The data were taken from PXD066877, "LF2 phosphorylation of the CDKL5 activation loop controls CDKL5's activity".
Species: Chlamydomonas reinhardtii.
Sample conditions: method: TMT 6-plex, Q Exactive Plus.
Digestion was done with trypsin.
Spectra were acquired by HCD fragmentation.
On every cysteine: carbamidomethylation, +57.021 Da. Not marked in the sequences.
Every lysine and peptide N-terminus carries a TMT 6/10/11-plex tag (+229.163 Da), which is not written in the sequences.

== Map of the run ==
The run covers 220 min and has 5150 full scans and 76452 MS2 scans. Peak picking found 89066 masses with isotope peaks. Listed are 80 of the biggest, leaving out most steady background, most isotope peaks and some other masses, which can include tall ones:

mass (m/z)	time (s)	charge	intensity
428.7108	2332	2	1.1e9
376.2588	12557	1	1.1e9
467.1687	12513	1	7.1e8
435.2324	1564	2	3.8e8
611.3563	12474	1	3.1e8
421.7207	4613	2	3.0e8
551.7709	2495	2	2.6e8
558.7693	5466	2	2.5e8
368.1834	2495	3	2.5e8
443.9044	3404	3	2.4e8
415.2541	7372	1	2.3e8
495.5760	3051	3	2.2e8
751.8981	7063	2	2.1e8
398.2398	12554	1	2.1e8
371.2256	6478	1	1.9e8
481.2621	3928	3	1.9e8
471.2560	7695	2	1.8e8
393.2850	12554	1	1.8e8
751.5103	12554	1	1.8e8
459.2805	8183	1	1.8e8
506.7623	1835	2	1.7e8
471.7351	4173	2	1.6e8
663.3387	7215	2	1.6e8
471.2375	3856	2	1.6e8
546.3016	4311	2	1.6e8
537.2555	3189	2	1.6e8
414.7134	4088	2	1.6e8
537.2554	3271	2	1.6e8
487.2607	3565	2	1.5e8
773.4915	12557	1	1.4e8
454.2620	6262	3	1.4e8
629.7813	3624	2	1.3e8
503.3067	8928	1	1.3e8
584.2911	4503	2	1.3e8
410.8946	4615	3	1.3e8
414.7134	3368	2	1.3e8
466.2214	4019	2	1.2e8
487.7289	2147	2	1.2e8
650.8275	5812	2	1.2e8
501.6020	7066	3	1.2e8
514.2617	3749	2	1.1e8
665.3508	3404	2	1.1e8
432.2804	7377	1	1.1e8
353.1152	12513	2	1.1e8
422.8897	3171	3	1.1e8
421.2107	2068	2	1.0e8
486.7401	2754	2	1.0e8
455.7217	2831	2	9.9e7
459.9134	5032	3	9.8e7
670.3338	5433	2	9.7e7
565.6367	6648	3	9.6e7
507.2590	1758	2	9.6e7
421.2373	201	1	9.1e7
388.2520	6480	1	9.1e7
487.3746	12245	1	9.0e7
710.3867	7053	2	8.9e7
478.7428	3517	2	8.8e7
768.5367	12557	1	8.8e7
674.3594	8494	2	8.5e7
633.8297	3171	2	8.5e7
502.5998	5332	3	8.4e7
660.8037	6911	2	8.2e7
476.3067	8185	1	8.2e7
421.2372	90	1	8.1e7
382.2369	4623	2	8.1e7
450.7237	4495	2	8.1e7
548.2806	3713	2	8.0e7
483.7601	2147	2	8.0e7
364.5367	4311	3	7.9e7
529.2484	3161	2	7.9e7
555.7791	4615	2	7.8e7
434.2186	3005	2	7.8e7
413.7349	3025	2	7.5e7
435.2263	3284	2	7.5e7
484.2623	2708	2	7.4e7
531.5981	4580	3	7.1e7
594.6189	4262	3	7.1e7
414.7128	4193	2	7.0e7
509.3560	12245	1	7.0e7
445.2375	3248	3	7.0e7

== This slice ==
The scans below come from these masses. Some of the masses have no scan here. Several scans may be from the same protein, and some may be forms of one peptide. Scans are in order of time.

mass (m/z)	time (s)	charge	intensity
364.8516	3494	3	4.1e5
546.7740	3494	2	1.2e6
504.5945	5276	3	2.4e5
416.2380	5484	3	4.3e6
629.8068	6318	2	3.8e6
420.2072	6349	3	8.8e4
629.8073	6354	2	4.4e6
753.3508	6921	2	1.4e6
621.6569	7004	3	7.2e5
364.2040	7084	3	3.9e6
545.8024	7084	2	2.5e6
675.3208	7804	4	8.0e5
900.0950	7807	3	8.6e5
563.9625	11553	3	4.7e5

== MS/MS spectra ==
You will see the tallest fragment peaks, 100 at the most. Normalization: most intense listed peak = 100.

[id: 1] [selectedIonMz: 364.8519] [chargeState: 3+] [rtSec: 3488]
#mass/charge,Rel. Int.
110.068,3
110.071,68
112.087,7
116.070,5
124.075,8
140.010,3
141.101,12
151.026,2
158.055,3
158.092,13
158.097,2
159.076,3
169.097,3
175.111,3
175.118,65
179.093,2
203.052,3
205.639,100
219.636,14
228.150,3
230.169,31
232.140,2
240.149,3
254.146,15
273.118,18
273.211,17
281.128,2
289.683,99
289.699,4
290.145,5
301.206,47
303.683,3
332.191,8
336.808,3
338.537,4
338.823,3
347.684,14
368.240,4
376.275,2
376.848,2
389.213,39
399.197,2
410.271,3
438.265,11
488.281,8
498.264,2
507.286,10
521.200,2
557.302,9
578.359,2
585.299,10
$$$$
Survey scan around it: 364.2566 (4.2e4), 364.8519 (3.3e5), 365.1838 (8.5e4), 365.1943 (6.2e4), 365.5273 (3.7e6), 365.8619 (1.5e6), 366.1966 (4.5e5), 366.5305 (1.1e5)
Leading candidate: AHS[Phospho]VVDR, 99%
Source protein: Uncharacterized protein (CHLRE_03g156700v5, A0A2K3DW27)
Assignments:
110.071,immonium H
112.087,immonium R-NH3
158.092,y1-NH3
175.118,y1
219.636,b2^2
230.169,tag ion
254.146,b3-H3PO4^2
273.118,y2-NH3
273.211,a1
290.145,y2
301.206,b1
303.683,b4-H3PO4^2
332.191,prec-H3PO4^3
347.684,y6-H3PO4^2
389.213,y3
410.271,a2
438.265,b2
488.281,y4
507.286,b3-H3PO4
557.302,y5-H3PO4

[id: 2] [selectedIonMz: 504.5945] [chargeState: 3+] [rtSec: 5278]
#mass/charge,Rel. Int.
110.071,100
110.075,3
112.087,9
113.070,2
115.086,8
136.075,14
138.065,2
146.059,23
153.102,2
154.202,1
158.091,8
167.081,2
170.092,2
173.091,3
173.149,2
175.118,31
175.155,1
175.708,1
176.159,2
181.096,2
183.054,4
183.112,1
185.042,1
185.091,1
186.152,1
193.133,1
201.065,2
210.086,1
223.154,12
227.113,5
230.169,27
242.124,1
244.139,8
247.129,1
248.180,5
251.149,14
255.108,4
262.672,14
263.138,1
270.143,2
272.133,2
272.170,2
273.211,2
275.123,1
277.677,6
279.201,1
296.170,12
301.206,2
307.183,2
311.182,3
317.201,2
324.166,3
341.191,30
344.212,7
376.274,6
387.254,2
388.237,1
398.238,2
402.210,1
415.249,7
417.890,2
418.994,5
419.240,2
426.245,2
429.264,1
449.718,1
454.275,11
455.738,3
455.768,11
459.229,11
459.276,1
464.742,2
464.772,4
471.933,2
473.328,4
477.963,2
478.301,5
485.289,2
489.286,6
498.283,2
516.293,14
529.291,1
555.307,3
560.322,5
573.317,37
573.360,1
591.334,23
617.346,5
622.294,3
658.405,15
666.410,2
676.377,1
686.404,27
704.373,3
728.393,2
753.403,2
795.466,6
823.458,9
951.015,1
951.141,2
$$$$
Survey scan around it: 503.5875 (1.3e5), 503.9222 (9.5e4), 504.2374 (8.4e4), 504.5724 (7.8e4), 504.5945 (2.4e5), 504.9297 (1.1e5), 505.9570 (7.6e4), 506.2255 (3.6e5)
Leading candidate: NATGLHHLPS[Phospho]R, 99%
Source protein: Uncharacterized protein (CHLRE_03g156700v5, A0A2K3DW27)
Assignments:
110.071,immonium H
112.087,immonium R-NH3
158.091,y1-NH3
173.091,internal AT
175.118,y1
223.154,internal LH-CO
230.169,tag ion
244.139,y2-H3PO4
247.129,internal HH-CO
251.149,internal LH
275.123,internal HH
296.170,y5-H3PO4^2
341.191,y3-H3PO4
344.212,b1
387.254,a2
415.249,b2
454.275,y4-H3PO4
471.933,prec-H3PO4^3
498.283,b3-H2O
516.293,b3
555.307,b4-H2O
573.317,b4
591.334,y5-H3PO4
658.405,a5
686.404,b5
728.393,y6-H3PO4
795.466,a6
823.458,b6

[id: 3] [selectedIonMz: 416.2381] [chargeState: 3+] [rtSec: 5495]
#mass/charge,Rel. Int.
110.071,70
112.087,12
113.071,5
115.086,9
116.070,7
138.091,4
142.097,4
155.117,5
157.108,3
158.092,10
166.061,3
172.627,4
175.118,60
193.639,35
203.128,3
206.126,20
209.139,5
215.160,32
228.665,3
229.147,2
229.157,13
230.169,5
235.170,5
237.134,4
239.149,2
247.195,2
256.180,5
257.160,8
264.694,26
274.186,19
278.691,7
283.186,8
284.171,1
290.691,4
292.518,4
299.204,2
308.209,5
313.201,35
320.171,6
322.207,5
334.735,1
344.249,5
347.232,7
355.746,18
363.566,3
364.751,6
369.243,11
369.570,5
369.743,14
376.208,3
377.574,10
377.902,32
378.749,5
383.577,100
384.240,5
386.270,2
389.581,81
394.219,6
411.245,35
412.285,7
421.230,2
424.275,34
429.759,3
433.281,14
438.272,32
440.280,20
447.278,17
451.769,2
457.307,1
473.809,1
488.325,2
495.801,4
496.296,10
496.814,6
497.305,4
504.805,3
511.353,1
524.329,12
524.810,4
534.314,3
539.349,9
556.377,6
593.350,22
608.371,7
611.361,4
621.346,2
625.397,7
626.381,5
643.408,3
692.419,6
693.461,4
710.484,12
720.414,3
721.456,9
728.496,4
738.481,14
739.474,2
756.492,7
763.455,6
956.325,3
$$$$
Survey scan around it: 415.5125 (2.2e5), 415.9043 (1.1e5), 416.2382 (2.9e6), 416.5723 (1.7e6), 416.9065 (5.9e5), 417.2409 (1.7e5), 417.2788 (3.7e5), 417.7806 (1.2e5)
Leading candidate: RAVS[Phospho]IHVR, 99%
Source protein: Uncharacterized protein (CHLRE_03g156700v5, A0A2K3DW27)
Assignments:
110.071,immonium H
112.087,immonium R-NH3
157.108,y1-H2O
158.092,y1-NH3
175.118,y1
193.639,b1^2
206.126,y3^2
209.139,internal HV-CO
229.157,b2^2
230.169,tag ion
237.134,internal HV
257.160,y2-NH3
274.186,y2
278.691,b3^2
313.201,b4-H3PO4^2
369.743,b5-H3PO4^2
383.577,prec-H3PO4^3
386.270,b1
394.219,y3-NH3
411.245,y3
438.272,b6-H3PO4^2
440.280,b2-NH3
457.307,b2
524.329,y4
539.349,b3-NH3
556.377,b3
593.350,y5-H3PO4
625.397,b4-H3PO4
692.419,y6-H3PO4
738.481,b5-H3PO4
763.455,y7-H3PO4

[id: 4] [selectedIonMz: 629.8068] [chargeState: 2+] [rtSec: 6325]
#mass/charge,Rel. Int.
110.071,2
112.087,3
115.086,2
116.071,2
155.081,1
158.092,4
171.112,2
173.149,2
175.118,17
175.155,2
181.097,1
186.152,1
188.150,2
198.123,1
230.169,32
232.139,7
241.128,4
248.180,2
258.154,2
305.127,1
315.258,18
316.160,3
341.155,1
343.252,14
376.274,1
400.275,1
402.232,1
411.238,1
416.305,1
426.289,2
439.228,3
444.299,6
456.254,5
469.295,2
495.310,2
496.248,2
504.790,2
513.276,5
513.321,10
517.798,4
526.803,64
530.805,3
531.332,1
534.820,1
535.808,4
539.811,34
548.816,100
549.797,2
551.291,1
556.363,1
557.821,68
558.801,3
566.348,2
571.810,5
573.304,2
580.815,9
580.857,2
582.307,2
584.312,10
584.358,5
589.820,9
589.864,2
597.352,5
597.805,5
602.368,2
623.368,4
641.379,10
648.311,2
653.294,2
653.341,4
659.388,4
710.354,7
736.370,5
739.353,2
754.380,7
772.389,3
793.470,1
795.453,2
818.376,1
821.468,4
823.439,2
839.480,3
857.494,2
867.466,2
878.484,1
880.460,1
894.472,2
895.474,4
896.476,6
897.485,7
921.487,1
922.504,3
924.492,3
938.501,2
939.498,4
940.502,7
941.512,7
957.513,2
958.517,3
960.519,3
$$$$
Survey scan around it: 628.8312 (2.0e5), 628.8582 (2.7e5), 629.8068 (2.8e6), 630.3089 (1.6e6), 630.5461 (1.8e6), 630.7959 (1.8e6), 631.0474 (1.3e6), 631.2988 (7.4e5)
Leading candidate: ITS[Phospho]AGPTM[Oxidation]R, 85%; else ITSAGPT[Phospho]M[Oxidation]R, 15%
The site of the modification is ambiguous.
Source protein: Uncharacterized protein (CHLRE_03g156700v5, A0A2K3DW27)
Assignments for the first candidate:
112.087,immonium R-NH3
158.092,y1-NH3
175.118,y1
230.169,tag ion
258.154,y2-CH4SO
305.127,y2-NH3
315.258,a1
343.252,b1
416.305,a2
426.289,b2-H2O
444.299,b2
456.254,y4-CH4SO
513.276,y5-CH4SO
513.321,b3-H3PO4
580.815,prec-H3PO4^2
584.312,y6-CH4SO
584.358,b4-H3PO4
597.805,prec-CH4SO^2
641.379,b5-H3PO4
648.311,y6
739.353,b5
818.376,y8-H3PO4
839.480,b7-H3PO4

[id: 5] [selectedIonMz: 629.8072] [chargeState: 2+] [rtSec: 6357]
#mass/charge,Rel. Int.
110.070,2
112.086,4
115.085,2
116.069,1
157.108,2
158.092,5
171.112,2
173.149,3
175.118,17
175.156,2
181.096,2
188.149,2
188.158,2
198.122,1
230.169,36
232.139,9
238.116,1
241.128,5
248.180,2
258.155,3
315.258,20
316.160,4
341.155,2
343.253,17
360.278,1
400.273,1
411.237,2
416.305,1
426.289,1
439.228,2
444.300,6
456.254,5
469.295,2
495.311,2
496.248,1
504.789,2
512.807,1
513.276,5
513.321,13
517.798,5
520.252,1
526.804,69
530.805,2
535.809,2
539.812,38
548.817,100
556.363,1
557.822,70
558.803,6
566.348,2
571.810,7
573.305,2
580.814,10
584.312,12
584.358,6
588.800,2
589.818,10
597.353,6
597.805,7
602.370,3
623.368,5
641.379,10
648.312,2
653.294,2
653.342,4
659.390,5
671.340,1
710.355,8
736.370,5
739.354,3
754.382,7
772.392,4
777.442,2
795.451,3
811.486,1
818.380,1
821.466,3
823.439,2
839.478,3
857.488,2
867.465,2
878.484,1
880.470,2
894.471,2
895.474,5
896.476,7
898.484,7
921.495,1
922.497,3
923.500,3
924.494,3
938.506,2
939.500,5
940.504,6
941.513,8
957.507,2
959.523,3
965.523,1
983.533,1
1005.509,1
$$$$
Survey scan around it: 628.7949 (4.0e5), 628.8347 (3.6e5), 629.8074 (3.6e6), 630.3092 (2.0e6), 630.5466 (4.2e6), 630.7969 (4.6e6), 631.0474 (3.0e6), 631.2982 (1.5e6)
Same precursor as scan 4. The peaks in common include scan 4's b1, b2, b5, y1 and y6.
Leading candidate: ITS[Phospho]AGPTM[Oxidation]R, 98%
Source protein: Uncharacterized protein (CHLRE_03g156700v5, A0A2K3DW27)
Assignments:
112.086,immonium R-NH3
157.108,y1-H2O
158.092,y1-NH3
175.118,y1
230.169,tag ion
258.155,y2-CH4SO
315.258,a1
343.253,b1
416.305,a2
426.289,b2-H2O
444.300,b2
456.254,y4-CH4SO
513.276,y5-CH4SO
513.321,b3-H3PO4
520.252,y4
580.814,prec-H3PO4^2
584.312,y6-CH4SO
584.358,b4-H3PO4
597.805,prec-CH4SO^2
641.379,b5-H3PO4
648.312,y6
739.354,b5
818.380,y8-H3PO4
839.478,b7-H3PO4

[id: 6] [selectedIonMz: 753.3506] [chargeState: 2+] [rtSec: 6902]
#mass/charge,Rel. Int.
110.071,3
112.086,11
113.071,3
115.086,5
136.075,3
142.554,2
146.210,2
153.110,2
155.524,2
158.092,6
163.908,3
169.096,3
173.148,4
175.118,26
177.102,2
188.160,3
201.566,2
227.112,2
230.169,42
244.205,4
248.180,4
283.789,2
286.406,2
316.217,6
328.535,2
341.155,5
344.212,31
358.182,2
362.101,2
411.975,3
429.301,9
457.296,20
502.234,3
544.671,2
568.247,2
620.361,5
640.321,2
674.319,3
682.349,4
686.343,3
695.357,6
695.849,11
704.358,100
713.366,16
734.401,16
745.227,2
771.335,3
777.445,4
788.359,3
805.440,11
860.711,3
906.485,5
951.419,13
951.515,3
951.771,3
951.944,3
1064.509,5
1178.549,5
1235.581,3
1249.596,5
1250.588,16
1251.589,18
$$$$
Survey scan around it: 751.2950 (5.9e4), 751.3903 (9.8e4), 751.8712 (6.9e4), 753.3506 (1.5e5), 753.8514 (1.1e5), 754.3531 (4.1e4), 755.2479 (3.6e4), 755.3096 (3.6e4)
Leading candidate: NLYNATGSNS[Phospho]R, 85%; else NLYNATGS[Phospho]NSR, 10%
The site of the modification is ambiguous.
Source protein: Uncharacterized protein (CHLRE_03g156700v5, A0A2K3DW27)
Assignments for the first candidate:
112.086,immonium R-NH3
136.075,immonium Y
158.092,y1-NH3
175.118,y1
230.169,tag ion
316.217,a1
344.212,b1
358.182,y3-H3PO4
429.301,a2
457.296,b2
502.234,y5-H3PO4
620.361,b3
674.319,y7-H3PO4
704.358,prec-H3PO4^2
734.401,b4
777.445,a5
788.359,y8-H3PO4
805.440,b5
906.485,b6
951.419,y9-H3PO4
1064.509,y10-H3PO4

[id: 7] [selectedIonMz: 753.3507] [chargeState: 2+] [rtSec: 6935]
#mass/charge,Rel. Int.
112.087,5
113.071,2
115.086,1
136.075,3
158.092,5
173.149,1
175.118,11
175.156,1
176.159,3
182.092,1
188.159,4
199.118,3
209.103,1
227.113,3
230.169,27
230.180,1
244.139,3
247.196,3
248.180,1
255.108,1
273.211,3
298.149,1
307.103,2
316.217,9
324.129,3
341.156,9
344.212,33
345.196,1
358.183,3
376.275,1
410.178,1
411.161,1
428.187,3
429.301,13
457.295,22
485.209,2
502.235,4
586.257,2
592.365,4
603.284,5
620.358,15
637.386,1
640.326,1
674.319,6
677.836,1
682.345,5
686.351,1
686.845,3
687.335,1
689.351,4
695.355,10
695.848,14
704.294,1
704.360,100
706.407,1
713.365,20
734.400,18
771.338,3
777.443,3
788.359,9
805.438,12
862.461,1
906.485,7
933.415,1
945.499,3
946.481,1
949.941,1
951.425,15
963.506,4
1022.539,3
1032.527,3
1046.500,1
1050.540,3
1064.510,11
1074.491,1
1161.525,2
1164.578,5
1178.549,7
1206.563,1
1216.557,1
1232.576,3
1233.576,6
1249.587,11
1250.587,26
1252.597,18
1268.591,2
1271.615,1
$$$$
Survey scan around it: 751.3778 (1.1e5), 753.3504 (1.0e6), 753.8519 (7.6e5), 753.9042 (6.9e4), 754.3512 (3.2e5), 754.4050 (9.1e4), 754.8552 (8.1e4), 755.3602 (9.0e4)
Same precursor as scan 6. The peaks in common include scan 6's b1, b2, b3, b4, b5, b6 and y1.
Leading candidate: NLYNATGSNS[Phospho]R, 99%
Source protein: Uncharacterized protein (CHLRE_03g156700v5, A0A2K3DW27)
Assignments:
112.087,immonium R-NH3
136.075,immonium Y
158.092,y1-NH3
175.118,y1
230.169,tag ion
244.139,y2-H3PO4
316.217,a1
344.212,b1
358.183,y3-H3PO4
429.301,a2
457.295,b2
502.235,y5-H3PO4
592.365,a3
603.284,y6-H3PO4
620.358,b3
674.319,y7-H3PO4
704.360,prec-H3PO4^2
706.407,a4
734.400,b4
777.443,a5
788.359,y8-H3PO4
805.438,b5
906.485,b6
945.499,b7-H2O
946.481,b7-NH3
951.425,y9-H3PO4
963.506,b7
1022.539,a8
1032.527,b8-H2O
1050.540,b8
1064.510,y10-H3PO4
1164.578,b9

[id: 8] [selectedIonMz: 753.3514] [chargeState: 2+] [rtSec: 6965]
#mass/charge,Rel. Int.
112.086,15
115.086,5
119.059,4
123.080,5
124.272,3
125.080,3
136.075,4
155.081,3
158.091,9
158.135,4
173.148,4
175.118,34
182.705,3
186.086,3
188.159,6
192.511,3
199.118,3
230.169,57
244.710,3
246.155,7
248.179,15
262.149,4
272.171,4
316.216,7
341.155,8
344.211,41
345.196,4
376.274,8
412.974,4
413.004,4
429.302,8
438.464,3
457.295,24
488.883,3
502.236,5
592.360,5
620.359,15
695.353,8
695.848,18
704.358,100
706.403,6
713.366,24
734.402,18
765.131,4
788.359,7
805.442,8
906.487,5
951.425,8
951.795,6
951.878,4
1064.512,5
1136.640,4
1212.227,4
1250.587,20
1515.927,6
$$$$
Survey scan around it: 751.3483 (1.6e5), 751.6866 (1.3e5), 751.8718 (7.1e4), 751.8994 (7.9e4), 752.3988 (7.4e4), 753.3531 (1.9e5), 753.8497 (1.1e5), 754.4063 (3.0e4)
The same precursor as scan 7. A modification may sit on another residue here, which would move the fragments between the two sites. Recurring here: that scan's b1, b2, b3, b4, b5, b6 and y1.
Leading candidate: NLYNATGS[Phospho]NSR, 85%; else NLYNATGSNS[Phospho]R, 10%
The site of the modification is ambiguous.
Source protein: Uncharacterized protein (CHLRE_03g156700v5, A0A2K3DW27)
Assignments for the first candidate:
112.086,immonium R-NH3
136.075,immonium Y
158.091,y1-NH3
175.118,y1
186.086,internal NA
230.169,tag ion
262.149,y2
316.216,a1
344.211,b1
429.302,a2
457.295,b2
502.236,y5-H3PO4
592.360,a3
620.359,b3
704.358,prec-H3PO4^2
706.403,a4
734.402,b4
788.359,y8-H3PO4
805.442,b5
906.487,b6
951.425,y9-H3PO4
1064.512,y10-H3PO4

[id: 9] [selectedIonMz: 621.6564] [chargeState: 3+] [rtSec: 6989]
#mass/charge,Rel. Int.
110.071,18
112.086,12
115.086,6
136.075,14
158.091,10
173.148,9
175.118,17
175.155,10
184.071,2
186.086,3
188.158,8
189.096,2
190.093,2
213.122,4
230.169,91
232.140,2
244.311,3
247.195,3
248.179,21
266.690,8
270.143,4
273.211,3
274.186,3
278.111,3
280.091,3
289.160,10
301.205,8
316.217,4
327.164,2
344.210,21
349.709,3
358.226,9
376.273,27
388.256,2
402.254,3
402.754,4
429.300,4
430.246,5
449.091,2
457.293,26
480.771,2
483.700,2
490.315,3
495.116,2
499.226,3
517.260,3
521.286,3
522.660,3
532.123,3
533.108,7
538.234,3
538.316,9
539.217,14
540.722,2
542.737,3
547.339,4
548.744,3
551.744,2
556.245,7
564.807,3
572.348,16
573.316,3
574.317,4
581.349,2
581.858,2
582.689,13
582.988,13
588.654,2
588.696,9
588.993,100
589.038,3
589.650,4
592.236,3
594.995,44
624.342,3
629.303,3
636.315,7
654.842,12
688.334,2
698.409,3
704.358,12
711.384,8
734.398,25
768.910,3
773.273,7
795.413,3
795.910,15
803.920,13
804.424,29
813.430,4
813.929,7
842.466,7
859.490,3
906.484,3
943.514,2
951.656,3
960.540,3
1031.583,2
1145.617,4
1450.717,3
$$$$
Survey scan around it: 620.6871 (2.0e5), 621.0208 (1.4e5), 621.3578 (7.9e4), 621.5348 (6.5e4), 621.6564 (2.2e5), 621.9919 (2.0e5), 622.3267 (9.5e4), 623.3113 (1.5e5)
Relative to scan 8, this peptide measures about 357.26 Da heavier. Recurring here: scan 8's b1, b2, b4 and b6.
Leading candidate: NLYNATGSNS[Phospho]RK, 90%; else NLYNATGS[Phospho]NSRK, 10%
The site of the modification is ambiguous.
Source protein: Uncharacterized protein (CHLRE_03g156700v5, A0A2K3DW27)
Assignments for the first candidate:
112.086,immonium R-NH3
136.075,immonium Y
230.169,tag ion
266.690,y2^2
301.205,y3-H3PO4^2
316.217,a1
344.210,b1
358.226,y4-H3PO4^2
376.273,y1
429.300,a2
430.246,y6-H3PO4^2
457.293,b2
480.771,y7-H3PO4^2
573.316,y9-H3PO4^2
588.993,prec-H3PO4^3
654.842,y10-H3PO4^2
711.384,y11-H3PO4^2
734.398,b4
859.490,y6-H3PO4
906.484,b6
960.540,y7-H3PO4
1031.583,y8-H3PO4
1145.617,y9-H3PO4

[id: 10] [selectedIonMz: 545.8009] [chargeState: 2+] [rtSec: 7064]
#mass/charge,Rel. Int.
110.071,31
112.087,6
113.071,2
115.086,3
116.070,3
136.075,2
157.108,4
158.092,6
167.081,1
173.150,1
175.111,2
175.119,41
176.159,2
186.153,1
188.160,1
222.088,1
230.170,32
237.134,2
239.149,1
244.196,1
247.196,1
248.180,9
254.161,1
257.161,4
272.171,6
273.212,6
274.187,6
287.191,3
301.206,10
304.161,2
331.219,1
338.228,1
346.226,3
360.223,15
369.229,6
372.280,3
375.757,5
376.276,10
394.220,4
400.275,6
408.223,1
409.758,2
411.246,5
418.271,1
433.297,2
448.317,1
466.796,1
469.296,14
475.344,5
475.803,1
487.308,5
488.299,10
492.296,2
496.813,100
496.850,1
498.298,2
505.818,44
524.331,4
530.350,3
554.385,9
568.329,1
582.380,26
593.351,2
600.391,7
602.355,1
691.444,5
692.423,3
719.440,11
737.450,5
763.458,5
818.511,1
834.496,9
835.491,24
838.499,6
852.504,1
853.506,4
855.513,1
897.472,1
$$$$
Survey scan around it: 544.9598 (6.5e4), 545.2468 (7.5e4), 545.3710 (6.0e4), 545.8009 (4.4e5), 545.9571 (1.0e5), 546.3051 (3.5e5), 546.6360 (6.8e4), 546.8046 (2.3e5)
Against scan 3, this peptide measures about 156.11 Da lighter. The peaks in common include scan 3's y1, y2, y3 and y4. Shifted by that mass: that scan's b2 to 301.206 (b1 here), b3 to 400.275 (b2 here).
Leading candidate: AVS[Phospho]IHVR, 99%
Source protein: Uncharacterized protein (CHLRE_03g156700v5, A0A2K3DW27)
Assignments:
110.071,immonium H
112.087,immonium R-NH3
157.108,y1-H2O
158.092,y1-NH3
175.119,y1
230.170,tag ion
237.134,internal HV
257.161,y2-NH3
273.212,a1
274.187,y2
301.206,b1
360.223,b5-H3PO4^2
372.280,a2
394.220,y3-NH3
400.275,b2
409.758,b6-H3PO4^2
411.246,y3
469.296,b3-H3PO4
496.813,prec-H3PO4^2
524.331,y4
582.380,b4-H3PO4
593.351,y5-H3PO4
692.423,y6-H3PO4
719.440,b5-H3PO4
818.511,b6-H3PO4

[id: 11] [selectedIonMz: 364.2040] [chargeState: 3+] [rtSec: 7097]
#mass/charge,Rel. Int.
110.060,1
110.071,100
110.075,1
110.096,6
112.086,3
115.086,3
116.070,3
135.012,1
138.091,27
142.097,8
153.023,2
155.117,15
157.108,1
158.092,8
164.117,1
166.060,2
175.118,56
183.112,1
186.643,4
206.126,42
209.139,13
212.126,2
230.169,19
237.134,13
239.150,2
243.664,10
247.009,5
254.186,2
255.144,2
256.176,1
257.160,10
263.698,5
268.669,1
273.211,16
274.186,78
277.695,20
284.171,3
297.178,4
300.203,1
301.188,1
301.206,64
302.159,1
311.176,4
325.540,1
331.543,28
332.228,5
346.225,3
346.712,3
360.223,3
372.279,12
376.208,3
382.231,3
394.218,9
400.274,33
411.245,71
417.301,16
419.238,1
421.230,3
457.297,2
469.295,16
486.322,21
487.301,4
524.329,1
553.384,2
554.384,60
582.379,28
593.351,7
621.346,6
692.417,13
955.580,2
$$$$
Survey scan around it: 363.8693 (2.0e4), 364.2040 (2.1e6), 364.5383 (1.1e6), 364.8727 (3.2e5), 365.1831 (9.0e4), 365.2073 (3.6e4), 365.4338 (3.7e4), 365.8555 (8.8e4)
The same neutral mass as scan 10, in a different charge state. The peaks in common include scan 10's b1, b2, y1, y2, y3 and y4.
Leading candidate: AVS[Phospho]IHVR, 99%
Source protein: Uncharacterized protein (CHLRE_03g156700v5, A0A2K3DW27)
Assignments:
110.071,immonium H
112.086,immonium R-NH3
157.108,y1-H2O
158.092,y1-NH3
175.118,y1
206.126,y3^2
209.139,internal HV-CO
230.169,tag ion
237.134,internal HV
256.176,y2-H2O
257.160,y2-NH3
273.211,a1
274.186,y2
297.178,y5-H3PO4^2
301.206,b1
331.543,prec-H3PO4^3
346.712,y6-H3PO4^2
360.223,b5-H3PO4^2
372.279,a2
394.218,y3-NH3
400.274,b2
411.245,y3
469.295,b3-H3PO4
524.329,y4
582.379,b4-H3PO4
593.351,y5-H3PO4
692.417,y6-H3PO4

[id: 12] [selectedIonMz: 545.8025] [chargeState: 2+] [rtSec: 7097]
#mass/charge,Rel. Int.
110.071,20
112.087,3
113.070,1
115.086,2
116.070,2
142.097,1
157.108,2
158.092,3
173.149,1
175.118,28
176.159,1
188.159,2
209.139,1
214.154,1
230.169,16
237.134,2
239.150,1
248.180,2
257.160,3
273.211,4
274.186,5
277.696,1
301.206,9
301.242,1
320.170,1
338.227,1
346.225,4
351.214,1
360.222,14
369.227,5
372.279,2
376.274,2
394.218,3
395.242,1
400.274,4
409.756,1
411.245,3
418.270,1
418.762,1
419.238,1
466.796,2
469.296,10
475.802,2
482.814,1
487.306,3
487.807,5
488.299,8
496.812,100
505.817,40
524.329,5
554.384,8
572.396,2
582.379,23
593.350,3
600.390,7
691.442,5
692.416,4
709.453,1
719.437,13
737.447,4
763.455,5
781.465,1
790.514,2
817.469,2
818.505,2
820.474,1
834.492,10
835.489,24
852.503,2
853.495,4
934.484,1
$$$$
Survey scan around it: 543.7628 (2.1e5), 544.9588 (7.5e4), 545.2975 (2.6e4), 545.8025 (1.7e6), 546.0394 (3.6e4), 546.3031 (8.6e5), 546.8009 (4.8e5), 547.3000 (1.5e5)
Same neutral mass as scan 11, in a different charge state and at about the same time. The peaks in common include that scan's b1, b2, y1, y2, y3 and y4.
Leading candidate: AVS[Phospho]IHVR, 99%
Source protein: Uncharacterized protein (CHLRE_03g156700v5, A0A2K3DW27)
Assignments:
110.071,immonium H
112.087,immonium R-NH3
157.108,y1-H2O
158.092,y1-NH3
175.118,y1
209.139,internal HV-CO
230.169,tag ion
237.134,internal HV
257.160,y2-NH3
273.211,a1
274.186,y2
301.206,b1
360.222,b5-H3PO4^2
372.279,a2
394.218,y3-NH3
400.274,b2
409.756,b6-H3PO4^2
411.245,y3
469.296,b3-H3PO4
496.812,prec-H3PO4^2
524.329,y4
582.379,b4-H3PO4
593.350,y5-H3PO4
692.416,y6-H3PO4
719.437,b5-H3PO4
818.505,b6-H3PO4

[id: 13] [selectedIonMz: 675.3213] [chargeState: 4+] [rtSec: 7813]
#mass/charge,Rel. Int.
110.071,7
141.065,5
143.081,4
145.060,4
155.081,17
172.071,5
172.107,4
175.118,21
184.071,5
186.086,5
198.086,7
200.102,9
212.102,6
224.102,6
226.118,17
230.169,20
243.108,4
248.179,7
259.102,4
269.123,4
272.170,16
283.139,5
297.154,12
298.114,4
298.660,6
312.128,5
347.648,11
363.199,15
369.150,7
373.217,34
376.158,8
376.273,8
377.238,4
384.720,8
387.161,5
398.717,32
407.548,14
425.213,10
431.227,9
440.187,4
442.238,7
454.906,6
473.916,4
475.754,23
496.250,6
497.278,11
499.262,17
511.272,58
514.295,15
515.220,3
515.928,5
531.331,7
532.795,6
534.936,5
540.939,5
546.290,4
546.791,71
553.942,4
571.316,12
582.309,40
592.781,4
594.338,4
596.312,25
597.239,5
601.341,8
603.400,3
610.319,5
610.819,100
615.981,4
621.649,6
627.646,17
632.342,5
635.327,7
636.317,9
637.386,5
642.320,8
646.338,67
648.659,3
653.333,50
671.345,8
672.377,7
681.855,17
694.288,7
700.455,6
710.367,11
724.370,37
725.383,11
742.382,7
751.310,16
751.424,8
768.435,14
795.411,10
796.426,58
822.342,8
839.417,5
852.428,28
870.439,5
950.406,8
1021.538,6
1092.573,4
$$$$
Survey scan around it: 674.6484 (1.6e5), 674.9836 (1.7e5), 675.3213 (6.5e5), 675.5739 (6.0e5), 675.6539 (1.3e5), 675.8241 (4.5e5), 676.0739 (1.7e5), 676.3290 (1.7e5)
Leading candidate: FHGPGAPGAAAGAAGSGGGAGAAGPGS[Phospho]PTR, 98%
Source protein: Uncharacterized protein (CHLRE_03g156700v5, A0A2K3DW27)
Assignments:
110.071,immonium H
143.081,internal AA
145.060,internal GS
155.081,internal GP
172.071,internal GGG
175.118,y1
186.086,internal GGA
200.102,internal GAA
212.102,internal GPG
226.118,internal PGA
230.169,tag ion
243.108,internal GGGA
259.102,internal GSGG
283.139,internal GPGA
297.154,internal APGA
298.660,y6-H3PO4^2
347.648,y6^2
363.199,b5^2
373.217,y3
376.158,y7^2
377.238,b1
398.717,b6^2
425.213,internal PGAAAG
442.238,y4-H3PO4
475.754,b8^2
499.262,y5-H3PO4
511.272,b9^2
514.295,b2
546.791,b10^2
571.316,b3
582.309,b11^2
596.312,y6-H3PO4
597.239,y5
610.819,b12^2
646.338,b13^2
653.333,y7-H3PO4
681.855,b14^2
694.288,y6
710.367,b15^2
724.370,y8-H3PO4
725.383,b5
751.310,y7
768.435,a6
795.411,y9-H3PO4
796.426,b6
822.342,y8
839.417,b19^2
852.428,y10-H3PO4
950.406,y10
1021.538,b9
1092.573,b10

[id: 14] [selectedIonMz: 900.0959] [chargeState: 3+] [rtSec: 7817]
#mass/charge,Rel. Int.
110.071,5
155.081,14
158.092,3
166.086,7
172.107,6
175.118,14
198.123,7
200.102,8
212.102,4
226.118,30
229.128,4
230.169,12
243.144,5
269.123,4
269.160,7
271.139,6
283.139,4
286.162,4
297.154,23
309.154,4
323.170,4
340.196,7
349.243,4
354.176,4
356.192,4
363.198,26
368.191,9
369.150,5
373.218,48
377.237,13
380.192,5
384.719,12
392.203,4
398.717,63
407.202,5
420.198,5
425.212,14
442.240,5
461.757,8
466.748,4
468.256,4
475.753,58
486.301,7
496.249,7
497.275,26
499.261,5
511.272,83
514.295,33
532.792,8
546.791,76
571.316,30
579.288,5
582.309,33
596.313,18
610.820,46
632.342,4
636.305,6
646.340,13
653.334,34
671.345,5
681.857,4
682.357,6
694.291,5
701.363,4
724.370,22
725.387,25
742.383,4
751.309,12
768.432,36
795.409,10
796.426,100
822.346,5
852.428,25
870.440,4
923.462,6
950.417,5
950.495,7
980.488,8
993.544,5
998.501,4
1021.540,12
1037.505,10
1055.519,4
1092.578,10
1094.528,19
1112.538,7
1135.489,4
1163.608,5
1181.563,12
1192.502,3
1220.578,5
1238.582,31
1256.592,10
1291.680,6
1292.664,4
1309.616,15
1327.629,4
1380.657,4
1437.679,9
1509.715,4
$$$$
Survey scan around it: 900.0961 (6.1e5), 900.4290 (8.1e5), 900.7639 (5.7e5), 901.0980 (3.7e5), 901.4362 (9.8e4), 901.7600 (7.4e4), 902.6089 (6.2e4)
The same neutral mass as scan 13, at another charge and at about the same time. Shared peaks include that scan's b12^2, b13^2, b14^2, y1, y3, y6, y7 and y8.
Leading candidate: FHGPGAPGAAAGAAGSGGGAGAAGPGS[Phospho]PTR, 99%
Source protein: Uncharacterized protein (CHLRE_03g156700v5, A0A2K3DW27)
Assignments:
110.071,immonium H
155.081,internal GP
158.092,y1-NH3
175.118,y1
200.102,internal GAA
212.102,internal GPG
226.118,internal PGA
230.169,tag ion
271.139,internal GAAA
283.139,internal GPGA
286.162,b3^2
297.154,internal APGA
323.170,internal PGAP
349.243,a1
356.192,y3-NH3
363.198,b5^2
368.191,internal PGAAA
373.218,y3
377.237,b1
380.192,internal PGAPG
398.717,b6^2
425.212,internal PGAAAG
442.240,y4-H3PO4
466.748,b8-H2O^2
475.753,b8^2
486.301,a2
499.261,y5-H3PO4
511.272,b9^2
514.295,b2
546.791,b10^2
571.316,b3
582.309,b11^2
596.313,y6-H3PO4
610.820,b12^2
646.340,b13^2
653.334,y7-H3PO4
681.857,b14^2
682.357,b14^2+i
694.291,y6
701.363,b15-H2O^2
724.370,y8-H3PO4
725.387,b5
751.309,y7
768.432,a6
795.409,y9-H3PO4
796.426,b6
822.346,y8
852.428,y10-H3PO4
923.462,y11-H3PO4
950.495,b8
980.488,y12-H3PO4
993.544,a9
1021.540,b9
1037.505,y13-H3PO4
1092.578,b10
1094.528,y14-H3PO4
1112.538,y29-H3PO4^2
1135.489,y13
1163.608,b11
1181.563,y15-H3PO4
1192.502,y14
1238.582,y16-H3PO4
1291.680,b13
1309.616,y17-H3PO4
1380.657,y18-H3PO4
1437.679,y19-H3PO4

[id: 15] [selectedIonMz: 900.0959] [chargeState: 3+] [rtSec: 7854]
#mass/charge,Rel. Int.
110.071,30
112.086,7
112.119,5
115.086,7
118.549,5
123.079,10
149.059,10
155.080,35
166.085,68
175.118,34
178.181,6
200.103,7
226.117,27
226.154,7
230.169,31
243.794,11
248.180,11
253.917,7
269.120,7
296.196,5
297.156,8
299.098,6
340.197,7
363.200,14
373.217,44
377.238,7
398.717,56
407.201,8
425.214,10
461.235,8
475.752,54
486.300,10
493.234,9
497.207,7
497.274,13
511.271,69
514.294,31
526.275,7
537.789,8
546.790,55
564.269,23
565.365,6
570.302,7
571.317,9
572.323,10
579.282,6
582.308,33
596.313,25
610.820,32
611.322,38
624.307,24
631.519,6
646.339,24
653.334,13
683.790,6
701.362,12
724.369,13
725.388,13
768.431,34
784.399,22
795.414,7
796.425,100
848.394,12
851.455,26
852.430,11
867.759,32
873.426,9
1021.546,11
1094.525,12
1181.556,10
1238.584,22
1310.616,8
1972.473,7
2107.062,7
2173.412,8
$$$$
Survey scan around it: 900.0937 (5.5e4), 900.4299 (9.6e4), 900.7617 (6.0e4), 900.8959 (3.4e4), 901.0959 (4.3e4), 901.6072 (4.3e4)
The same precursor as scan 14. Shared peaks include scan 14's b9, b9^2, b10^2, b11^2, b12^2, b13^2, y1 and y3.
Leading candidate: FHGPGAPGAAAGAAGSGGGAGAAGPGS[Phospho]PTR, 99%
Source protein: Uncharacterized protein (CHLRE_03g156700v5, A0A2K3DW27)
Assignments:
110.071,immonium H
112.086,immonium R-NH3
155.080,internal GP
175.118,y1
200.103,internal GAA
226.117,internal PGA
230.169,tag ion
297.156,internal APGA
363.200,b5^2
373.217,y3
377.238,b1
398.717,b6^2
425.214,internal PGAAAG
475.752,b8^2
486.300,a2
511.271,b9^2
514.294,b2
537.789,b10-H2O^2
546.790,b10^2
571.317,b3
582.308,b11^2
596.313,y6-H3PO4
610.820,b12^2
611.322,b12^2+i
646.339,b13^2
653.334,y7-H3PO4
701.362,b15-H2O^2
724.369,y8-H3PO4
725.388,b5
768.431,a6
795.414,y9-H3PO4
796.425,b6
852.430,y10-H3PO4
1021.546,b9
1094.525,y14-H3PO4
1181.556,y15-H3PO4
1238.584,y16-H3PO4

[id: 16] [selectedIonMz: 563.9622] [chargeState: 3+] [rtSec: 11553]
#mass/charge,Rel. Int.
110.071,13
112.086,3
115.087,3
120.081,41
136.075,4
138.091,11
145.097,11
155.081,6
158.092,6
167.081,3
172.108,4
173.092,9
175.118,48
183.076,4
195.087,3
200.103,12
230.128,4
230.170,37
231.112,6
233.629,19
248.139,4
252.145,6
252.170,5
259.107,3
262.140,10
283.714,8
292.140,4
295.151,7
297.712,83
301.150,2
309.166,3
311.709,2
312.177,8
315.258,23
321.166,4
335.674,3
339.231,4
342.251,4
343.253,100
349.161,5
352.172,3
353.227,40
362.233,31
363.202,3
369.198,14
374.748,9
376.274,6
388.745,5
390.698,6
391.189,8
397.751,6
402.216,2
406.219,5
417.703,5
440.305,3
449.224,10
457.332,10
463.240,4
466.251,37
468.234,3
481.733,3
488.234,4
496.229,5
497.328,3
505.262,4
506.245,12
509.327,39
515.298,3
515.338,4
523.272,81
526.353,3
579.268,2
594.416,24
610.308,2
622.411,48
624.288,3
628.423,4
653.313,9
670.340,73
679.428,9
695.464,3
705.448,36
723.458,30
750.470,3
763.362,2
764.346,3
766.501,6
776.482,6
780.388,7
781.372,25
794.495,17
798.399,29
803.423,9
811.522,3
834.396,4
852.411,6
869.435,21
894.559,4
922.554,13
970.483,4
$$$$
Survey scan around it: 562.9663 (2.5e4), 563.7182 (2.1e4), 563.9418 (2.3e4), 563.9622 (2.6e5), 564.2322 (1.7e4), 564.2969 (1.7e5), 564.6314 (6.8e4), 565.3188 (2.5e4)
Leading candidate: LPS[Phospho]ITAQFGPGHR, 99%
Source protein: Uncharacterized protein (CHLRE_03g156700v5, A0A2K3DW27)
Assignments:
110.071,immonium H
112.086,immonium R-NH3
120.081,immonium F
145.097,internal TA-CO
155.081,internal GP
158.092,y1-NH3
172.108,internal AQ-CO
173.092,internal TA
175.118,y1
195.087,internal GH
200.103,internal AQ
230.170,tag ion
233.629,y4^2
262.140,y5^2
292.140,internal PGH
295.151,y2-NH3
301.150,internal TAQ
312.177,y2
315.258,a1
335.674,y6^2
343.253,b1
349.161,internal GPGH
352.172,y3-NH3
369.198,y3
391.189,y7-NH3^2
440.305,b2
449.224,y4-NH3
466.251,y4
506.245,y5-NH3
509.327,b3-H3PO4
523.272,y5
622.411,b4-H3PO4
653.313,y6-NH3
670.340,y6
723.458,b5-H3PO4
781.372,y7-NH3
794.495,b6-H3PO4
798.399,y7
803.423,b5-H2O
852.411,y8-NH3
869.435,y8
922.554,b7-H3PO4
970.483,y9

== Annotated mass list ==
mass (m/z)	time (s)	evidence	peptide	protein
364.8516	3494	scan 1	AHS[Phospho]VVDR	Uncharacterized protein (A0A2K3DW27)
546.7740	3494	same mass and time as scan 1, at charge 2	AHS[Phospho]VVDR	Uncharacterized protein (A0A2K3DW27)
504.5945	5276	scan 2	NATGLHHLPS[Phospho]R	Uncharacterized protein (A0A2K3DW27)
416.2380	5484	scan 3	RAVS[Phospho]IHVR	Uncharacterized protein (A0A2K3DW27)
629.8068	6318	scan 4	ITS[Phospho]AGPTM[Oxidation]R (site uncertain)	Uncharacterized protein (A0A2K3DW27)
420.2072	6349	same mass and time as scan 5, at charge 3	ITS[Phospho]AGPTM[Oxidation]R	Uncharacterized protein (A0A2K3DW27)
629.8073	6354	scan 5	ITS[Phospho]AGPTM[Oxidation]R	Uncharacterized protein (A0A2K3DW27)
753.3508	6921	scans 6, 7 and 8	NLYNATGSNS[Phospho]R	Uncharacterized protein (A0A2K3DW27)
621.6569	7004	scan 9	NLYNATGSNS[Phospho]RK (site uncertain)	Uncharacterized protein (A0A2K3DW27)
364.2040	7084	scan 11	AVS[Phospho]IHVR	Uncharacterized protein (A0A2K3DW27)
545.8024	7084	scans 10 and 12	AVS[Phospho]IHVR	Uncharacterized protein (A0A2K3DW27)
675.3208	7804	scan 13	FHGPGAPGAAAGAAGSGGGAGAAGPGS[Phospho]PTR	Uncharacterized protein (A0A2K3DW27)
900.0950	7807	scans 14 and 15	FHGPGAPGAAAGAAGSGGGAGAAGPGS[Phospho]PTR	Uncharacterized protein (A0A2K3DW27)
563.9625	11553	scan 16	LPS[Phospho]ITAQFGPGHR	Uncharacterized protein (A0A2K3DW27)

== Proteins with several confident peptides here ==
- Scans 1, 2, 3, 4, 5, 6, 7, 8, 9, 10, 11, 12, 13, 14, 15 and 16: 9 peptides of Uncharacterized protein (CHLRE_03g156700v5, A0A2K3DW27). These scans cover residues 577-587, 901-908, 1309-1315, 1326-1338, 1342-1383 and 1394-1402 of its 1755 residues.